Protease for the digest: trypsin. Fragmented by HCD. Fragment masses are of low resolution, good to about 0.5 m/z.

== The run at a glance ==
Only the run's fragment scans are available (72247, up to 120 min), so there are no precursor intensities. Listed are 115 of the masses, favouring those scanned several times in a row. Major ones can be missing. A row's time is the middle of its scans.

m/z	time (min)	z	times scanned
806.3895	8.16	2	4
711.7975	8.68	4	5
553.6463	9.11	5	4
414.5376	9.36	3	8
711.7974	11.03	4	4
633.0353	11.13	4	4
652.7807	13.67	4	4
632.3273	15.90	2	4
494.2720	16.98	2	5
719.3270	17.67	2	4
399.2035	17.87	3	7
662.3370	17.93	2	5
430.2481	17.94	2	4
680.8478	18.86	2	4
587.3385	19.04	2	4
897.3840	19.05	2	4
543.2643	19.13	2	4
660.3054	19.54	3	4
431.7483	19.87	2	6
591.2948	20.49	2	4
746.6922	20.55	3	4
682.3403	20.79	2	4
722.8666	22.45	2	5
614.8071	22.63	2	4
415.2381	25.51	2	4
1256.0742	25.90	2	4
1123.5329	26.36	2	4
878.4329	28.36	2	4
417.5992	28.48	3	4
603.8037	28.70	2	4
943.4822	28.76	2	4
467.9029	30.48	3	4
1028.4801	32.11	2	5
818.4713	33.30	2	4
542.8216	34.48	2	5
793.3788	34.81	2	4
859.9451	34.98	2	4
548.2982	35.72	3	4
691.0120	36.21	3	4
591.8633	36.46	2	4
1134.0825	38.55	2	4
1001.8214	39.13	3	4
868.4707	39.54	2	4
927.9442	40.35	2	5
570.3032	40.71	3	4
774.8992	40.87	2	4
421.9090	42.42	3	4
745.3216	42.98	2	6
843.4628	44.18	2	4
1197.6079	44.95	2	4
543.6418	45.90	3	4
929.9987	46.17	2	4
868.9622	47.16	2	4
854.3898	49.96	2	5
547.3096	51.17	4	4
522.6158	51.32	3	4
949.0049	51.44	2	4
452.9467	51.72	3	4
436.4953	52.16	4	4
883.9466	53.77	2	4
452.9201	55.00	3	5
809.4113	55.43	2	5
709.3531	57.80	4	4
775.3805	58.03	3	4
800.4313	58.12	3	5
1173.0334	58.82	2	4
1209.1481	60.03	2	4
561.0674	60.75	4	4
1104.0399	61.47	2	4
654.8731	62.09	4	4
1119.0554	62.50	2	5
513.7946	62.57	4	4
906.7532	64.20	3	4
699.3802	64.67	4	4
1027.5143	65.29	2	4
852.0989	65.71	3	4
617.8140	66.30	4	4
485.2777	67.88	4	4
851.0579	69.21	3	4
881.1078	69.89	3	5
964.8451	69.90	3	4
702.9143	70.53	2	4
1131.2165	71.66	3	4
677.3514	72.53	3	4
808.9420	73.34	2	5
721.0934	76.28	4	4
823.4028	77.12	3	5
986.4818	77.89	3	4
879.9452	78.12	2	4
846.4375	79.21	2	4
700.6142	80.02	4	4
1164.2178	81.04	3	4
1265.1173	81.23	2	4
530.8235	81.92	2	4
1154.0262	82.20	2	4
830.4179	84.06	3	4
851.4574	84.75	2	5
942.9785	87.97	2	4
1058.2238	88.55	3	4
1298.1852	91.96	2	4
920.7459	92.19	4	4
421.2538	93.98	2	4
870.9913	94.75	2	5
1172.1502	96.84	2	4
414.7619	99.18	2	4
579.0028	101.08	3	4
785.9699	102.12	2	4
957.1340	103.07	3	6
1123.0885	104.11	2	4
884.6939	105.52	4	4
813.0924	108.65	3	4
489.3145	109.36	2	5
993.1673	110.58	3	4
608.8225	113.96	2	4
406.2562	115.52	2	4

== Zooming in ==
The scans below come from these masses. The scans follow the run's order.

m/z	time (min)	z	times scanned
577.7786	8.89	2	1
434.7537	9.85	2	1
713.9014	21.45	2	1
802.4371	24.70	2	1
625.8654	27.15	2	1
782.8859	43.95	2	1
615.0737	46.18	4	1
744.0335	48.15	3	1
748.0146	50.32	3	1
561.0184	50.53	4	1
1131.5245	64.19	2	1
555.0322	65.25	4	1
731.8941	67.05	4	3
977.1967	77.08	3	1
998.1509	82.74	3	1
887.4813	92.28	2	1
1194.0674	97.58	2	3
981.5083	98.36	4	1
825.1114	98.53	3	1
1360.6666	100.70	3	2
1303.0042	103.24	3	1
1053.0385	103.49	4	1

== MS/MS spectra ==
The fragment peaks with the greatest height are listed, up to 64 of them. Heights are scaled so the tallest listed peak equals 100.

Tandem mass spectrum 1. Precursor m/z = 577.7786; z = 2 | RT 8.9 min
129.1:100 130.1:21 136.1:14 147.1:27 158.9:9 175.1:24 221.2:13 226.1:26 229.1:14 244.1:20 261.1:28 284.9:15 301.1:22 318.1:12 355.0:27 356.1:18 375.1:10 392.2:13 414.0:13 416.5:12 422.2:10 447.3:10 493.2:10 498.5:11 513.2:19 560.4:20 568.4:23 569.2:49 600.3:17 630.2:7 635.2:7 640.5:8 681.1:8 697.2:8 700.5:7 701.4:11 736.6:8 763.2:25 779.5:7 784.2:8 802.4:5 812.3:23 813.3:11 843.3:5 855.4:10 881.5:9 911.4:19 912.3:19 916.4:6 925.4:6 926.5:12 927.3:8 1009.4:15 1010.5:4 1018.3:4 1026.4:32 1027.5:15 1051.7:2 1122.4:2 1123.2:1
Fragment annotation:
147.1,y1 +K
261.1,y2 +N
392.2,y3 +M
697.2,y6 +AAY
812.3,y7 +D
911.4,y8 +V
1026.4,y9 +D
244.1,b2 +KD
600.3,b6
763.2,b7 +Y
129.1,y1-H2O
375.1,y3-NH3
1009.4,y9-NH3
226.1,b2-H2O
569.2,parent-H2O 2+
136.1,Y immonium
813.3,y7 isotope
1010.5,y9-NH3 isotope
1027.5,y9 isotope
Assignment: KDVDAAYMNK
Confidence: secure, 99%

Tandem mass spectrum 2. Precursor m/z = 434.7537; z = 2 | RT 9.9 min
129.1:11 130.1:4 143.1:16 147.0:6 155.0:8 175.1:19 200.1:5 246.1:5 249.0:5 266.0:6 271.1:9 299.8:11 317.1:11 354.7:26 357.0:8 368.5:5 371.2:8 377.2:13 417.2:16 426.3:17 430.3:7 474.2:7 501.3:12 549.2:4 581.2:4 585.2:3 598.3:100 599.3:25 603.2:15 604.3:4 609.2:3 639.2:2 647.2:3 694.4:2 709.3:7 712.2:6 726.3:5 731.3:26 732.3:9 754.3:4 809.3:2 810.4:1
Fragment annotation:
175.1,y1 +R
246.1,y2 +A
317.1,y3 +A
430.3,y4 +L
501.3,y5 +A
598.3,y6 +P
299.8,y6 2+
726.3,y7 +Q
143.1,b2 +AA
271.1,b3 +Q
694.4,b8
581.2,y6-NH3
709.3,y7-NH3
599.3,y6 isotope
Assignment: AAQPALAAR
Confidence: secure, 99%

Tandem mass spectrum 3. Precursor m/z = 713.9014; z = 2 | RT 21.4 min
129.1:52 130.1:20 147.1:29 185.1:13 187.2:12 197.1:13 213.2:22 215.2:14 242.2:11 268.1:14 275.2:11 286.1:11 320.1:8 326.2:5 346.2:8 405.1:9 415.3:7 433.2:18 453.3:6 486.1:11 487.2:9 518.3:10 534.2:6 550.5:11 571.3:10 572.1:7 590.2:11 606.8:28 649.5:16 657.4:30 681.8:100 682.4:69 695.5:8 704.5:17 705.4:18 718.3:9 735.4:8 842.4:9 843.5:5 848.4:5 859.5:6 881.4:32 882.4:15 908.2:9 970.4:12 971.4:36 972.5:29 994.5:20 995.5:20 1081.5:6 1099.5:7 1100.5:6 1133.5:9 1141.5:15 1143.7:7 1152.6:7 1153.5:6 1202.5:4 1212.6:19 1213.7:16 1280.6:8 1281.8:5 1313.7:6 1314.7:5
Fragment annotation:
147.1,y1 +K
275.2,y2 +K
346.2,y3 +A
590.2,y5 +ED
718.3,y6 +K
881.4,y7 +Y
994.5,y8 +I
1141.5,y9 +F
571.3,y9 2+
1212.6,y10 +A
606.8,y10 2+
1313.7,y11 +T
657.4,y11 2+
215.2,b2 +IT
286.1,b3 +A
433.2,b4 +F
1081.5,b9
1152.6,b10 +A
1280.6,b11 +K
129.1,y1-H2O
197.1,b2-H2O
268.1,b3-H2O
415.3,b4-H2O
187.2,a2
405.1,a4
518.3,a5
882.4,y7 isotope
1153.5,b10 isotope
1213.7,y10 isotope
1281.8,b11 isotope
1314.7,y11 isotope
Assignment: ITAFIYKEDAKK
Confidence: secure, 99%

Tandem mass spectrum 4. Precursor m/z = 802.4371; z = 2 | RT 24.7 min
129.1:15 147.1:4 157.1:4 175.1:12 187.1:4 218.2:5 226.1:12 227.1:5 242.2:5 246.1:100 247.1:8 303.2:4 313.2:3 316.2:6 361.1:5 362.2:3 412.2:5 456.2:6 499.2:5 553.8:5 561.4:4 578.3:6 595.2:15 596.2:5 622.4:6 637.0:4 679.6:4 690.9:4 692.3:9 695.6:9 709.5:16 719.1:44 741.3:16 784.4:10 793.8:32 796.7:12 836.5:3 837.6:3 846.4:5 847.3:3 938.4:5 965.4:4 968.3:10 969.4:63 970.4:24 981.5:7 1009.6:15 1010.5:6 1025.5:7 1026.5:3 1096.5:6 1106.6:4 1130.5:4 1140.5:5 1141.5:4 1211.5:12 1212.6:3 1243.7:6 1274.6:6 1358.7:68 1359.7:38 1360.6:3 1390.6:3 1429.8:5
Fragment annotation:
175.1,y1 +R
246.1,y2 +A
361.1,y3 +D
595.2,y5 +PH
836.5,y7 +QI
965.4,y8 +E
561.4,y9 2+ +R
129.1,b2 +GA
242.2,b3 +I
313.2,b4 +A
1009.6,b10
1106.6,b11 +P
1243.7,b12 +H
1358.7,b13 +D
1429.8,b14 +A
157.1,y1-H2O
578.3,y5-NH3
1274.6,y11-NH3
622.4,b7-NH3
793.8,parent-H2O 2+
596.2,y5 isotope
1010.5,b10 isotope
1359.7,b13 isotope
Assignment: GAIAGLREQIPHDAR
Confidence: secure, 99%

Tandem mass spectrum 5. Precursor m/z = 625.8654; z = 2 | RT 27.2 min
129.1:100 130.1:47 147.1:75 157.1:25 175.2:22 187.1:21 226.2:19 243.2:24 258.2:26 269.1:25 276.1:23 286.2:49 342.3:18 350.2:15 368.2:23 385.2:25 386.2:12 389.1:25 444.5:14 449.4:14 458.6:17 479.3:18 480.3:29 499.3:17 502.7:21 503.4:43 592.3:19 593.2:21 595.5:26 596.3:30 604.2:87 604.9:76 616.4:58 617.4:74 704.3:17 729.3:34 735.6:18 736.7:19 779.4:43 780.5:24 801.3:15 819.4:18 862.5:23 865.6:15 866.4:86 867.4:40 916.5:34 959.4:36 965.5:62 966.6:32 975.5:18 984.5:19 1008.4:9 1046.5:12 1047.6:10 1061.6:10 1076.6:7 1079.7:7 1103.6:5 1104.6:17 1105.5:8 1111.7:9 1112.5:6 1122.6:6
Fragment annotation:
147.1,y1 +K
276.1,y2 +E
389.1,y3 +L
503.4,y4 +N
616.4,y5 +I
729.3,y6 +I
866.4,y7 +H
965.5,y8 +V
286.2,b2 +NK[Carbamyl]
385.2,b3 +V
862.5,b7
975.5,b8 +L
1104.6,b9 +E
129.1,y1-H2O
269.1,b2-NH3
368.2,b3-NH3
258.2,a2
1076.6,a9
867.4,y7 isotope
966.6,y8 isotope
1105.5,b9 isotope
Assignment: NK[Carbamyl]VHIINLEK
Confidence: favoured, 75%
Other contenders: [Carbamyl]-NKVHIINLEK [outside chance, 10%]
Same sequence; the site is what is uncertain.

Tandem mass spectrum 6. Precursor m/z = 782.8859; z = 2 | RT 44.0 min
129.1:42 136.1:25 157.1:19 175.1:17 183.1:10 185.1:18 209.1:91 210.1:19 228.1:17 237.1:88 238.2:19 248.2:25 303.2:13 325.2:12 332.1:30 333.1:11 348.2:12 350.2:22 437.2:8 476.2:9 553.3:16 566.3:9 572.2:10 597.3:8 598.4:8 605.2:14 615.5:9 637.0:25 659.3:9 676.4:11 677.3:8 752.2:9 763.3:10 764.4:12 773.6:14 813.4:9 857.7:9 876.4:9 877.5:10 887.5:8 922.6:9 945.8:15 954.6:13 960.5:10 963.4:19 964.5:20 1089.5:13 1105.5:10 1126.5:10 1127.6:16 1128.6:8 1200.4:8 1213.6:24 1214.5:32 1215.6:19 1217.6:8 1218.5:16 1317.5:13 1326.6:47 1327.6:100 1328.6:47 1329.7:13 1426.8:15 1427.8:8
Fragment annotation:
248.2,y2 +KT
597.3,y5 +HLV
813.4,y7 +TD
960.5,y8 +F
1089.5,y9 +E
1217.6,y10 +Q
185.1,b2 +SP
348.2,b3 +Y
476.2,b4 +Q
605.2,b5 +E
752.2,b6 +F
1105.5,b9 +TDH
1218.5,b10 +L
1317.5,b11 +V
157.1,a2
136.1,Y immonium
Assignment: SPYQEFTDHLVKT
Confidence: secure, 99%

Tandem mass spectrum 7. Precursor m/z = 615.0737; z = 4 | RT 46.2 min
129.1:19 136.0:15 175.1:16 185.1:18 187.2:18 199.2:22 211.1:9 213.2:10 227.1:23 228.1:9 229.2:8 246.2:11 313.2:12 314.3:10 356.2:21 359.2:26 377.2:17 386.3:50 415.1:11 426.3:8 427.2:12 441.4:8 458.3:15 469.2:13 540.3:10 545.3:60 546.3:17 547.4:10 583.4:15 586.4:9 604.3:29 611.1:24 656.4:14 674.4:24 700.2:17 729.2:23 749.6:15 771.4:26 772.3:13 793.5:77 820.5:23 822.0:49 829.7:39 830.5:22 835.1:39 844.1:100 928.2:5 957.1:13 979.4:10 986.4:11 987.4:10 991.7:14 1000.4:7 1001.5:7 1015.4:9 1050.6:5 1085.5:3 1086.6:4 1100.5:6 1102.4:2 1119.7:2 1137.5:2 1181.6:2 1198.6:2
Fragment annotation:
175.1,y1 +R
246.2,y2 +A
359.2,y3 +I
458.3,y4 +V
545.3,y5 +S
674.4,y6 +E
771.4,y7 +P
386.3,y7 2+
586.4,y11 2+
749.6,y14 2+ +GLR
199.2,b2 +VV
415.1,b7 2+
729.2,b13 2+
793.5,b14 2+ +E
844.1,b15 2+ +T
957.1,b17 2+ +PE
441.4,y4-NH3
835.1,b15-H2O 2+
991.7,b18-H2O 2+
546.3,y5 isotope
772.3,y7 isotope
Assignment: VVRTEDEMGLRVAETPESVIAR
Confidence: secure, 99%

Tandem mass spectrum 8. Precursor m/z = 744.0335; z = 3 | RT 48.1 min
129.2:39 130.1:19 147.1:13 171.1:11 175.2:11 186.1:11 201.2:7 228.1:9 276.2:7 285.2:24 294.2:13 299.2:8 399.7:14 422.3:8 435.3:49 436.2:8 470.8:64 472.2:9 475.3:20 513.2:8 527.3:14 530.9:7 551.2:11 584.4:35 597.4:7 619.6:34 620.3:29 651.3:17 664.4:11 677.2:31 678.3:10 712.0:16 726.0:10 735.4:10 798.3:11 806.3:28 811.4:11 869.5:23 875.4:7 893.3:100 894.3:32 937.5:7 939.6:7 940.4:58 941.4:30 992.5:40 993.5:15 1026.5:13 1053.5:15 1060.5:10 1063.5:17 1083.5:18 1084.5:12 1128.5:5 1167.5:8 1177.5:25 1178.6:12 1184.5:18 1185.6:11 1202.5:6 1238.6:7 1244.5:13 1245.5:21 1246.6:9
Fragment annotation:
175.2,y1 +R
276.2,y2 +T
475.3,y4 +AQ
677.2,y6 +SD
806.3,y7 +E
893.3,y8 +S
992.5,y9 +V
1063.5,y10 +A
1177.5,y11 +N
294.2,b2 +RH
651.3,b5 +DEI
798.3,b6 +F
399.7,b6 2+
869.5,b7 +A
435.3,b7 2+
940.4,b8 +A
470.8,b8 2+
1053.5,b9 +I
527.3,b9 2+
1167.5,b10 +N
584.4,b10 2+
1238.6,b11 +A
619.6,b11 2+
875.4,y8-H2O
129.2,a1
678.3,y6 isotope
894.3,y8 isotope
941.4,b8 isotope
993.5,y9 isotope
1178.6,y11 isotope
Assignment: RHDEIFAAINAVSESDAQTR
Confidence: secure, 99%

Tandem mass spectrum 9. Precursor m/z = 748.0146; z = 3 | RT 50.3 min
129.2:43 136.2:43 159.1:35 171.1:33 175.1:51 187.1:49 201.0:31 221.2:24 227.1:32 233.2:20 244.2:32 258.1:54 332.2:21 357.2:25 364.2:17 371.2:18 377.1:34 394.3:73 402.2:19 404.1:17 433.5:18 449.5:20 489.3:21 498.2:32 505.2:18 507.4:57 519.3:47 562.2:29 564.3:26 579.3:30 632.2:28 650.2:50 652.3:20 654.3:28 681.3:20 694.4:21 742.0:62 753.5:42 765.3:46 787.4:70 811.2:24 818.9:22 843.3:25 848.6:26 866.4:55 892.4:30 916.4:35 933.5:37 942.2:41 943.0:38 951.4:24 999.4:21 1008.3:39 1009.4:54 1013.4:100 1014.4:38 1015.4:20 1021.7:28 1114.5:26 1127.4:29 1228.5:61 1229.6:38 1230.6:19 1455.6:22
Fragment annotation:
175.1,y1 +R
377.1,y3 +AM
579.3,y5 +SD
650.2,y6 +A
787.4,y7 +H
394.3,y7 2+
916.4,y8 +E
1013.4,y9 +P
244.2,b2 +SR
505.2,b5 +GFG
652.3,b6 +F
765.3,b7 +I
866.4,b8 +T
1114.5,b10 +FT
1455.6,b13 +N[Deamidated]PE
933.5,b17 2+
562.2,y5-NH3
632.2,y6-H2O
227.1,b2-NH3
507.4,b9 2+ or y9 2+
742.0,parent-H2O 3+
1014.4,y9 isotope
Assignment: SRGFGFITFTN[Deamidated]PEHASDAMR
Confidence: uncertain, 50%
Other contenders: none of these [uncertain, 50%]

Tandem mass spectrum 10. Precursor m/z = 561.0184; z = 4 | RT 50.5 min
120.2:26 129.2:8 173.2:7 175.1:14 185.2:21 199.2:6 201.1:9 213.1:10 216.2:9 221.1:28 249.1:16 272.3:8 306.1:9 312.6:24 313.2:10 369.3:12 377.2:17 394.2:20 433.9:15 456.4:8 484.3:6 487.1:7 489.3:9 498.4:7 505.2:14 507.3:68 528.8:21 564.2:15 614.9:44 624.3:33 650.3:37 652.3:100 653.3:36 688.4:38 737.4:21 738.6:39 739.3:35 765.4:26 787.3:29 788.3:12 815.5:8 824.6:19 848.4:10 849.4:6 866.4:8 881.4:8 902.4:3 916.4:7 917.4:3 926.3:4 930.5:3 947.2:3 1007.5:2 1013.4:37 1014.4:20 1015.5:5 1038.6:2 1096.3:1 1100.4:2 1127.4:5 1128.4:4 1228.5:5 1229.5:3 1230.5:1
Fragment annotation:
175.1,y1 +R
306.1,y2 +M
377.2,y3 +A
650.3,y6 +ASD
787.3,y7 +H
394.2,y7 2+
916.4,y8 +E
1013.4,y9 +P
1127.4,y10 +N
564.2,y10 2+
688.4,y12 2+ +FT
738.6,y13 2+ +T
505.2,b5
652.3,b6 +F
765.4,b7 +I
866.4,b8 +T
433.9,b8 2+
848.4,b8-H2O
216.2,a2
624.3,a6
737.4,a7
507.3,b9 2+ or y9 2+
614.9,y11 2+ or b11 2+
653.3,b6 isotope
788.3,y7 isotope
917.4,y8 isotope
1014.4,y9 isotope
1128.4,y10 isotope
Assignment: SRGFGFITFTNPEHASDAMR
Confidence: secure, 99%

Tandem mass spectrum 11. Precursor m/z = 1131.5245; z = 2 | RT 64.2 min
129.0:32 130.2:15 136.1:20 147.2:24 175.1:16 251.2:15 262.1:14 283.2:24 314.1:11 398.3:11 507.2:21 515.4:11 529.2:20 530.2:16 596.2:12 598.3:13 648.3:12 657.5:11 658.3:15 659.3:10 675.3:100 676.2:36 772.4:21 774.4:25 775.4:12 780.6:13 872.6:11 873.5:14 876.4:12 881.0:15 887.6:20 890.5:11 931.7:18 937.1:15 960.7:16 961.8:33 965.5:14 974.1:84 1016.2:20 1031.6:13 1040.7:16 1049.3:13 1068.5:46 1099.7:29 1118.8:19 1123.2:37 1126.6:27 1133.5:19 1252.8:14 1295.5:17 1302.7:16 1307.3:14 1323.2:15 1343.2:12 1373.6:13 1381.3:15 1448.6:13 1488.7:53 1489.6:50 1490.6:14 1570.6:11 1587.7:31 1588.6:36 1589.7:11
Fragment annotation:
147.2,y1 +K
262.1,y2 +D
507.2,y4 +NM
675.3,y6 +PA
774.4,y7 +V
1031.6,y10 +AAD
876.4,b7
1302.7,b11
1373.6,b12 +A
1488.7,b13 +D
1587.7,b14 +V
129.0,y1-H2O
658.3,y6-NH3
314.1,b3-H2O
1570.6,b14-NH3
676.2,y6 isotope
775.4,y7 isotope
1489.6,b13 isotope
1588.6,b14 isotope
Assignment: [Acetyl]-TTSWSDRLQNAADVPANMDK
Confidence: secure, 99%

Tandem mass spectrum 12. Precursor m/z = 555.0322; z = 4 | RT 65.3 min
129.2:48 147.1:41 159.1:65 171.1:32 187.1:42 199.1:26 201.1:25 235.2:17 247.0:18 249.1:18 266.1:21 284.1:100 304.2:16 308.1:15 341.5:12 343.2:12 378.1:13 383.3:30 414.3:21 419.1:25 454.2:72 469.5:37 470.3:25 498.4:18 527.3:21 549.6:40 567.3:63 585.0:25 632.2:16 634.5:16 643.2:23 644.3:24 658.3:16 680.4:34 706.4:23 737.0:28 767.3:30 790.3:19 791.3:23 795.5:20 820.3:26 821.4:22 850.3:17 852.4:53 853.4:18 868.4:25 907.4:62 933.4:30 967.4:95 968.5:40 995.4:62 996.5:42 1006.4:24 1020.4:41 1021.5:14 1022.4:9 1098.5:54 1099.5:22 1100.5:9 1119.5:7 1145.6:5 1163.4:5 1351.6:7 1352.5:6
Fragment annotation:
147.1,y1 +K
284.1,y2 +H
383.3,y3 +V
454.2,y4 +A
567.3,y5 +L
680.4,y6 +L
795.5,y7 +D
852.4,y8 +G
967.4,y9 +D
1098.5,y10 +M
549.6,y10 2+
187.1,b2 +VS
1006.4,b10
1119.5,b11 +I
266.1,y2-H2O
159.1,a2
853.4,y8 isotope
968.5,y9 isotope
1099.5,y10 isotope
Assignment: VSGMSMKDIGIMDGDLLAVHK
Confidence: secure, 99%

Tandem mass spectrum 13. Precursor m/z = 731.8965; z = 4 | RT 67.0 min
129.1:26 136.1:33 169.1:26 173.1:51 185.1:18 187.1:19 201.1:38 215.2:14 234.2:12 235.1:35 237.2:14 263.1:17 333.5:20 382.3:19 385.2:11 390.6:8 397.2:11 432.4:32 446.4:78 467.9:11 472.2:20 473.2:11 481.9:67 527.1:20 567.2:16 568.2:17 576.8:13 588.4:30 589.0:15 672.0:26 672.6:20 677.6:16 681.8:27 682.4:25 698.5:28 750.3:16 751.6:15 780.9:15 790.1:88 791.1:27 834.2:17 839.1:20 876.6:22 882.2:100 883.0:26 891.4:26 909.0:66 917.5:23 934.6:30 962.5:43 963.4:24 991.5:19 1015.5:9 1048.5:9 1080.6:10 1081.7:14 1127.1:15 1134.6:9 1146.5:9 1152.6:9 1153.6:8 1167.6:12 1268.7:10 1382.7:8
Fragment annotation:
234.2,y2 +SK
397.2,y3 +Y
1080.6,y9
1167.6,y10 +S
1268.7,y11 +T
1382.7,y12 +N
790.1,y14 2+ +PV
527.1,y14 3+
882.2,y16 2+ +PS
588.4,y16 3+
917.5,y17 2+ +A
1127.1,y21 2+
876.6,y24 3+ +AFR
909.0,y25 3+ +P
201.1,b2 +AE
385.2,b7 2+
129.1,y1-H2O
962.5,y8-NH3
173.1,a2
136.1,Y immonium
Assignment: AEPAFRPPPQAPSPVNTSTLLKDIYSK
Confidence: secure, 99%

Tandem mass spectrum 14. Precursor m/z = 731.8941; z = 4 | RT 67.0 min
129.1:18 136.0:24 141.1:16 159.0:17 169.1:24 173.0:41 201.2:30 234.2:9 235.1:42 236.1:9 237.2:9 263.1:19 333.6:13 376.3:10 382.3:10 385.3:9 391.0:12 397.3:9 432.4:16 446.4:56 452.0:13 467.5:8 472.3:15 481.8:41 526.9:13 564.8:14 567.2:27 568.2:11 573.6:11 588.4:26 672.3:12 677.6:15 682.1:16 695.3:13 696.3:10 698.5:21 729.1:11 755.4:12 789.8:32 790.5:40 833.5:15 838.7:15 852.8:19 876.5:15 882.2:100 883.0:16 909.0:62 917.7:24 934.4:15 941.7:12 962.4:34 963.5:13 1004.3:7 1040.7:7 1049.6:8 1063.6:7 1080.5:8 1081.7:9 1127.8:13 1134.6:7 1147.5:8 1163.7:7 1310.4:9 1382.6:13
The same precursor as scan 13 and at about the same time. Recurring here: that scan's y3, y9, y12, y14 2+, y16 2+, y16 3+, y17 2+ and y25 3+.
Fragment annotation:
234.2,y2 +SK
397.3,y3 +Y
1080.5,y9
1382.6,y12 +NTS
789.8,y14 2+ +PV
833.5,y15 2+ +S
882.2,y16 2+ +P
588.4,y16 3+
917.7,y17 2+ +A
909.0,y25 3+
201.2,b2 +AE
672.3,b6
385.3,b7 2+ +P
129.1,y1-H2O
173.0,a2
1134.6,a11
136.0,Y immonium
Assignment: AEPAFRPPPQAPSPVNTSTLLKDIYSK
Confidence: secure, 99%

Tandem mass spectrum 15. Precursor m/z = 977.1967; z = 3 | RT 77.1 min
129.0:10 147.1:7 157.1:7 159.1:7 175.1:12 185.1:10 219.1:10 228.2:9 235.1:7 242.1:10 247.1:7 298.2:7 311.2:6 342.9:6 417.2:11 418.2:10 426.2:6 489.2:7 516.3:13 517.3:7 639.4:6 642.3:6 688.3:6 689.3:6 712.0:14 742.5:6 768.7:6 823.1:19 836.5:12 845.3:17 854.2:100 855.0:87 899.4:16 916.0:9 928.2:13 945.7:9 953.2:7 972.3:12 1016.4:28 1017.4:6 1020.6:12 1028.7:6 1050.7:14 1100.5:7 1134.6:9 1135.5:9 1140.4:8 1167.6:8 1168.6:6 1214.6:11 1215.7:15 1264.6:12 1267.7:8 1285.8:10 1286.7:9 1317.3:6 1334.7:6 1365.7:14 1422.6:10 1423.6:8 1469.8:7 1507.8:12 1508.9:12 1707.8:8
Fragment annotation:
147.1,y1 +K
159.1,y3 2+ +GL
418.2,y4 +T
489.2,y5 +A
899.4,y9
1028.7,y10 +E
1214.6,y12 +DA
1285.8,y13 +A
1422.6,y14 +H
712.0,y14 2+
768.7,y15 2+ +I
1215.7,y23 2+
185.1,b2 +AL
298.2,b3 +I
854.2,b8
1167.6,b11 +ELA
1507.8,b14 +VQI
823.1,b15 2+ +H
1016.4,b19 2+
129.0,y1-H2O
242.1,y2-H2O
1267.7,y13-H2O
836.5,b8-H2O
157.1,a2
916.0,b17 2+ or y26 3+
1168.6,b11 isotope
1286.7,y13 isotope
1423.6,y14 isotope
1508.9,b14 isotope
Assignment: ALIMAPTRELAVQIHADAEPLAEATGLK
Confidence: secure, 99%

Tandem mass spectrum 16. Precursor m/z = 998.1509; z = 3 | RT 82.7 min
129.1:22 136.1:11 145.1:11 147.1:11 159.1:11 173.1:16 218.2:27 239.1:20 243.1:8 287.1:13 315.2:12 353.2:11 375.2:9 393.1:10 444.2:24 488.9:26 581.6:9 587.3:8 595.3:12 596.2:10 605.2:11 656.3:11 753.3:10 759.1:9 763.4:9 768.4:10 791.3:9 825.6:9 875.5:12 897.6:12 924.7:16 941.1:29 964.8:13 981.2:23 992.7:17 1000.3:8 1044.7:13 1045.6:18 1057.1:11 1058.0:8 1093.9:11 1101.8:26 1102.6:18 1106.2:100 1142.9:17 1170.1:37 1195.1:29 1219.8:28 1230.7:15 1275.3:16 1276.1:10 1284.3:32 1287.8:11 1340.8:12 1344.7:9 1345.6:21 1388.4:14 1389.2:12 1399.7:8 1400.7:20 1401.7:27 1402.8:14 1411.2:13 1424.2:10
Fragment annotation:
147.1,y1 +K
218.2,y2 +A
444.2,y4 +PE
763.4,y7 +FAT
488.9,y9 2+ +GR
825.6,y15 2+
924.7,y17 2+ +VV
981.2,y18 2+ +L
1101.8,y20 2+ +LK
1195.1,y21 2+ +W
1287.8,y23 2+ +DA
1345.6,y24 2+ +D
1411.2,y25 2+ +M
941.1,y25 3+
964.8,y26 3+ +A
173.1,b2 +TA
605.2,b6
791.3,b7 +W
1275.3,b23 2+
1388.4,b25 2+ +PE
129.1,y1-H2O
587.3,b6-H2O
145.1,a2
159.1,W immonium
Assignment: TAMDDAWLKLVVDQEDADGRFATPEAK
Confidence: secure, 99%

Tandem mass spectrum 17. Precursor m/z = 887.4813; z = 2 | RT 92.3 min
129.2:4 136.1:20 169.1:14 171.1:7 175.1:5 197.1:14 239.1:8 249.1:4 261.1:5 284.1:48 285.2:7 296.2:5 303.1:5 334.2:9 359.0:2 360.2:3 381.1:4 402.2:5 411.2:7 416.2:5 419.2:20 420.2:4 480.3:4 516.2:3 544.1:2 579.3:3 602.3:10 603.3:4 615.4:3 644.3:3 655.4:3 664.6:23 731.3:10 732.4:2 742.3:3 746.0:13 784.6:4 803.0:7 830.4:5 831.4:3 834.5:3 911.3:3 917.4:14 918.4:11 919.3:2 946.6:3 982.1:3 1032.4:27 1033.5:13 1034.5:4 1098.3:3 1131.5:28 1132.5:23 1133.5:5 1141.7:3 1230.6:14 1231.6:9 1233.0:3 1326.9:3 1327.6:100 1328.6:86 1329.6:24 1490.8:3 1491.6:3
Fragment annotation:
175.1,y1 +R
731.3,y5
830.4,y6 +V
917.4,y7 +S
1032.4,y8 +D
1131.5,y9 +V
1230.6,y10 +V
1327.6,y11 +P
664.6,y11 2+
1490.8,y12 +Y
746.0,y12 2+
171.1,b2 +LG
284.1,b3 +L
544.1,b5 +YP
742.3,b7 +VV
419.2,a4
615.4,a6
136.1,Y immonium
732.4,y5 isotope
831.4,y6 isotope
1033.5,y8 isotope
1132.5,y9 isotope
1231.6,y10 isotope
1328.6,y11 isotope
Assignment: LGLYPVVDSVQWIER
Confidence: secure, 99%

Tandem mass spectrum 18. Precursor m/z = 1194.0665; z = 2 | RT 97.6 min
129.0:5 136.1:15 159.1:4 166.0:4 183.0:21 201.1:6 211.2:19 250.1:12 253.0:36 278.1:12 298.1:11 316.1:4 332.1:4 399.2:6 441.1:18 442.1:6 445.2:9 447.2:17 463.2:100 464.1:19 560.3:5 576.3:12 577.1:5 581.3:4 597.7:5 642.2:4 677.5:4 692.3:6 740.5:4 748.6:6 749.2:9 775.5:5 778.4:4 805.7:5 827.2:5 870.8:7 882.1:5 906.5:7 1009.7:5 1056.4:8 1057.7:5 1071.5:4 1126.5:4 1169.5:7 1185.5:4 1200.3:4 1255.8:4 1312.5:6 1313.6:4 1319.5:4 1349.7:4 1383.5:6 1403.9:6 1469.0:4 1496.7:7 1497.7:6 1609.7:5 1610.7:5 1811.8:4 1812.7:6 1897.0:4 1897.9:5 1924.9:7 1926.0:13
Fragment annotation:
166.0,y1 +M[Oxidation]
253.0,y2 +S
463.2,y4 +PI
576.3,y5 +L
778.4,y7 +MA
278.1,b2 +NY
441.1,b3 +Y
1312.5,b11
1383.5,b12 +A
1496.7,b13 +I
749.2,b13 2+
1609.7,b14 +I
870.8,b15 2+ +M
1811.8,b16 +A
1924.9,b17 +L
445.2,y4-H2O
1057.7,y10-H2O
250.1,a2
1169.5,a10
1897.0,a17
136.1,Y immonium
442.1,b3 isotope
464.1,y4 isotope
577.1,y5 isotope
1313.6,b11 isotope
1497.7,b13 isotope
1610.7,b14 isotope
1812.7,b16 isotope
Assignment: NYYPTTDGREDAIIMALPISM[Oxidation]
Confidence: secure, 99%

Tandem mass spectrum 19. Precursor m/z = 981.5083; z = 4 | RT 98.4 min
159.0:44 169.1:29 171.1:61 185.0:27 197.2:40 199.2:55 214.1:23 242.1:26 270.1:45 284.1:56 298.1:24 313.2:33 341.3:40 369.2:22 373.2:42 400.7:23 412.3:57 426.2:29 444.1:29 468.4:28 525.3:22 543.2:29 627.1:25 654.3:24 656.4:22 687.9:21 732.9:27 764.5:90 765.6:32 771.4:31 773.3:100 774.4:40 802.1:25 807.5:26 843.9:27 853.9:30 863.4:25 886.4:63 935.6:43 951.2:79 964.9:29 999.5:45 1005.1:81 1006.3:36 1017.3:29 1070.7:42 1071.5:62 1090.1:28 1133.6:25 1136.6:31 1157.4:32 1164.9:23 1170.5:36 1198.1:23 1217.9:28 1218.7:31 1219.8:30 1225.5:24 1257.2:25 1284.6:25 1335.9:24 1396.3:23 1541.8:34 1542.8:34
Fragment annotation:
284.1,y2 +HK
773.3,y6
886.4,y7 +L
999.5,y8 +I
1070.7,y9 +A
1541.8,y13
771.4,y13 2+
863.4,y15 2+ +IA
1005.1,y18 2+ +PDA
1133.6,y29 3+
1218.7,y32 3+ +AAI
199.2,b2 +VV
270.1,b3 +A
341.3,b4 +A
412.3,b5 +A
525.3,b6 +I
654.3,b7 +E
171.1,a2
242.1,a3
159.0,W immonium
774.4,y6 isotope
1542.8,y13 isotope
Assignment: VVAAAIEQNYDERGIVWPDAIAPFQVAILPMNM[Oxidation]HK
Confidence: uncertain, 50%
Other contenders: VVAAAIEQNYDERGIVWPDAIAPFQVAILPM[Oxidation]NMHK [uncertain, 40%]
Same sequence; the site is what is uncertain.

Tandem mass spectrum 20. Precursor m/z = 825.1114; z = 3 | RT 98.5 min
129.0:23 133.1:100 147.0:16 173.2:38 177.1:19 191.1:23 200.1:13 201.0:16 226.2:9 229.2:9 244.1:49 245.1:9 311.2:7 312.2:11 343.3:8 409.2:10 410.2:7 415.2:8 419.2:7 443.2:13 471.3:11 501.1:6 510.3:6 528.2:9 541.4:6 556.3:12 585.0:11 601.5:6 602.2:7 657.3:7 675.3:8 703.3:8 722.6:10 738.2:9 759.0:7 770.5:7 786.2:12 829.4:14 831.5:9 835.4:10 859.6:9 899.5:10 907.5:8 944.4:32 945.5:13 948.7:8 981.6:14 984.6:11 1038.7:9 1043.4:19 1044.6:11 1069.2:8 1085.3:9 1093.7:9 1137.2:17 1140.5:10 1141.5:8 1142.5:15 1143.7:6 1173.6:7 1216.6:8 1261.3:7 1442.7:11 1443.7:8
Fragment annotation:
147.0,y1 +K
244.1,y2 +P
343.3,y3 +V
471.3,y5 +GA
829.4,y8 +MLN
415.2,y8 2+
944.4,y9 +D
1043.4,y10 +V
1142.5,y11 +V
1442.7,y14 +N[Deamidated]GQ
786.2,y15 2+ +K
859.6,y16 2+ +F
981.6,y18 2+ +MI
1137.2,y21 2+ +PTI
201.0,b2 +SI
200.1,b4 2+ +PT
602.2,b11 2+
129.0,y1-H2O
657.3,b12-H2O 2+
173.2,a2
945.5,y9 isotope
1044.6,y10 isotope
1443.7,y14 isotope
Assignment: SIPTIMIFKN[Deamidated]GQVVDMLNGAVPK
Confidence: probable, 95%

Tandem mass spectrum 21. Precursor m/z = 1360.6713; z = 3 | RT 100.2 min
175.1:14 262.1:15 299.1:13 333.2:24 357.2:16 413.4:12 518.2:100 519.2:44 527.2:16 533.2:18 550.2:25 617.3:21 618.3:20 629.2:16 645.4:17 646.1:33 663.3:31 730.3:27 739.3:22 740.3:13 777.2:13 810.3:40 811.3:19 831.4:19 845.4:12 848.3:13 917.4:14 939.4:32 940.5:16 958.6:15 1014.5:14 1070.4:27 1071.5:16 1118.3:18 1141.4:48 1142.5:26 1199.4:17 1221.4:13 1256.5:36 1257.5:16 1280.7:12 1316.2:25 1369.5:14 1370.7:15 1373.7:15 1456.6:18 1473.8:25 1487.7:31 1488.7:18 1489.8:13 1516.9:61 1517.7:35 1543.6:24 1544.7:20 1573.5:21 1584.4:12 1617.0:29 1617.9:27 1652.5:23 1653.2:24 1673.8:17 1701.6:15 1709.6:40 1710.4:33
Fragment annotation:
175.1,y1 +R
333.2,y3 +GT
519.2,y5 +SV
739.3,y7 +GY
810.3,y8 +A
939.4,y9 +E
1070.4,y10 +M
1141.4,y11 +A
1256.5,y12 +D
1369.5,y13 +L
1456.6,y14 +S
1543.6,y15 +S
1014.5,y20 2+
1199.4,y23 2+ +K[Trimethyl]QA
1280.7,y24 2+ +Y
1316.2,y25 2+ +A
1516.9,y29 2+
1573.5,y30 2+ +I
1617.0,y31 2+ +S
1652.5,y32 2+ +A
1709.6,y33 2+ +N
550.2,b5
663.3,b6 +I
777.2,b7 +N
848.3,b8 +A
533.2,b5-NH3
646.1,b6-NH3
917.4,b9-H2O
740.3,y7 isotope
811.3,y8 isotope
940.5,y9 isotope
1071.5,y10 isotope
1142.5,y11 isotope
1257.5,y12 isotope
1370.7,y13 isotope
1544.7,y15 isotope
Assignment: SSFNNINASISSINAYK[Trimethyl]QAVVSAQSSLDAMEAGYSVGTR
Confidence: favoured, 80%
Other contenders: none of these [outside chance, 20%]

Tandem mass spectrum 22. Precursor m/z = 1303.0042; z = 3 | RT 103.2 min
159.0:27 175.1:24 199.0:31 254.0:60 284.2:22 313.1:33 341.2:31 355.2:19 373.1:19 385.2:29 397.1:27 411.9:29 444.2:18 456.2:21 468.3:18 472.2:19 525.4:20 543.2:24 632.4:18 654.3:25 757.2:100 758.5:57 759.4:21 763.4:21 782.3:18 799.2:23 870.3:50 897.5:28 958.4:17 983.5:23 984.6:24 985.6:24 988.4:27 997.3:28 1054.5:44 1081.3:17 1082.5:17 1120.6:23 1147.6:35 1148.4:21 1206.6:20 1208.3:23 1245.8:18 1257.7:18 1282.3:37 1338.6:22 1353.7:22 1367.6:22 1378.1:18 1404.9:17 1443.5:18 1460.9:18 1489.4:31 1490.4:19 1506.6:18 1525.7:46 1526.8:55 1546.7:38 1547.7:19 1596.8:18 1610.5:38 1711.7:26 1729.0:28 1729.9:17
Fragment annotation:
284.2,y2 +HK
757.2,y6
870.3,y7 +L
983.5,y8 +I
1054.5,y9 +A
1525.7,y13
763.4,y13 2+
1596.8,y14 +A
1367.6,y24 2+
1506.6,y26 2+ +YD
199.0,b2 +VV
341.2,b4 +AA
525.4,b6 +AI
654.3,b7 +E
782.3,b8 +Q
958.4,b17 2+
1378.1,b25 2+
397.1,y3-H2O
1711.7,b16-NH3
988.4,y18-NH3 2+ or y18-H2O 2+
159.0,W immonium
Assignment: VVAAAIEQNYDERGIVWPDAIAPFQVAILPMNMHK
Confidence: secure, 99%

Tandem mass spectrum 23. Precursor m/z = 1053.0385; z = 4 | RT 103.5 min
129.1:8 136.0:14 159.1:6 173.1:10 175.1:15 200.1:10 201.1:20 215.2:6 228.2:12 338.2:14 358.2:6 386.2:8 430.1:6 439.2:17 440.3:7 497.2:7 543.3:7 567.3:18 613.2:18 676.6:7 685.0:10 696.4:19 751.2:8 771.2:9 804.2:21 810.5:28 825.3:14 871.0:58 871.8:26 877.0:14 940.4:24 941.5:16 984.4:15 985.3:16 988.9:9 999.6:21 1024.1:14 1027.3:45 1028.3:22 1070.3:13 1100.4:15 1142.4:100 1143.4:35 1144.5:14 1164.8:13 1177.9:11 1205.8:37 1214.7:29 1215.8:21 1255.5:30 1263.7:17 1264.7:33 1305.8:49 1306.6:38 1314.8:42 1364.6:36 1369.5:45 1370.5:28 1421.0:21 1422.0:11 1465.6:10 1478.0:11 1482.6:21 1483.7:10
Fragment annotation:
175.1,y1 +R
338.2,y2 +Y
439.2,y3 +T
567.3,y4 +Q
696.4,y5 +E
825.3,y6 +E
1027.3,y8 +SD
1142.4,y9 +D
1255.5,y10 +L
1369.5,y11 +N
1482.6,y12 +L
1263.7,y22 2+
201.1,b2 +LS
386.2,b4 +NA
613.2,b6 +QV
1100.4,b20 2+
1214.7,b23 2+ +GAT
1314.8,b25 2+ +VT
877.0,b25 3+
1364.6,b26 2+ +V
1421.0,b27 2+ +L
1478.0,b28 2+ +N
1465.6,y12-NH3
497.2,b5-NH3
1205.8,b23-H2O 2+
1305.8,b25-H2O 2+
173.1,a2
358.2,a4
685.0,b19 3+ or y11 2+
940.4,y7 or b9
136.0,Y immonium
1028.3,y8 isotope
1143.4,y9 isotope
1370.5,y11 isotope
1483.7,y12 isotope
Assignment: LSNAQVIDVTKMPNN[Deamidated]GRVIFGATVTVLNLDSDEEQTYR
Confidence: uncertain, 60%
Other contenders: LSNAQVIDVTKMPN[Deamidated]NGRVIFGATVTVLNLDSDEEQTYR [outside chance, 15%]; LSNAQVIDVTKMPNNGRVIFGATVTVLNLDSDEEQTYR via the M+1 peak [outside chance, 5%]; LSNAQ[Deamidated]VIDVTKMPNNGRVIFGATVTVLNLDSDEEQTYR [outside chance, 5%]

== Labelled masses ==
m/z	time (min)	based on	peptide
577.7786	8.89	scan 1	KDVDAAYMNK
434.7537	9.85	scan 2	AAQPALAAR
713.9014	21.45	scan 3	ITAFIYKEDAKK
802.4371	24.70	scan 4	GAIAGLREQIPHDAR
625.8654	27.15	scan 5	NK[Carbamyl]VHIINLEK (site uncertain)
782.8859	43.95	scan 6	SPYQEFTDHLVKT
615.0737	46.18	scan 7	VVRTEDEMGLRVAETPESVIAR
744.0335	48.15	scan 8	RHDEIFAAINAVSESDAQTR
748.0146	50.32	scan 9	SRGFGFITFTN[Deamidated]PEHASDAMR (only a guess)
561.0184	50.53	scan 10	SRGFGFITFTNPEHASDAMR
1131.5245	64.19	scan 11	[Acetyl]-TTSWSDRLQNAADVPANMDK
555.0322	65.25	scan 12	VSGMSMKDIGIMDGDLLAVHK
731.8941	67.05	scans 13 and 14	AEPAFRPPPQAPSPVNTSTLLKDIYSK
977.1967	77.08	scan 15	ALIMAPTRELAVQIHADAEPLAEATGLK
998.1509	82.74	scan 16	TAMDDAWLKLVVDQEDADGRFATPEAK
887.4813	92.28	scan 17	LGLYPVVDSVQWIER
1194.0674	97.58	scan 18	NYYPTTDGREDAIIMALPISM[Oxidation]
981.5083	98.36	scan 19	VVAAAIEQNYDERGIVWPDAIAPFQVAILPMNM[Oxidation]HK (site uncertain)
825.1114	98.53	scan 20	SIPTIMIFKN[Deamidated]GQVVDMLNGAVPK
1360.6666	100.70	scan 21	SSFNNINASISSINAYK[Trimethyl]QAVVSAQSSLDAMEAGYSVGTR (uncertain)
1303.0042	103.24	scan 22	VVAAAIEQNYDERGIVWPDAIAPFQVAILPMNMHK
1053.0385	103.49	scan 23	LSNAQVIDVTKMPNN[Deamidated]GRVIFGATVTVLNLDSDEEQTYR (modification uncertain)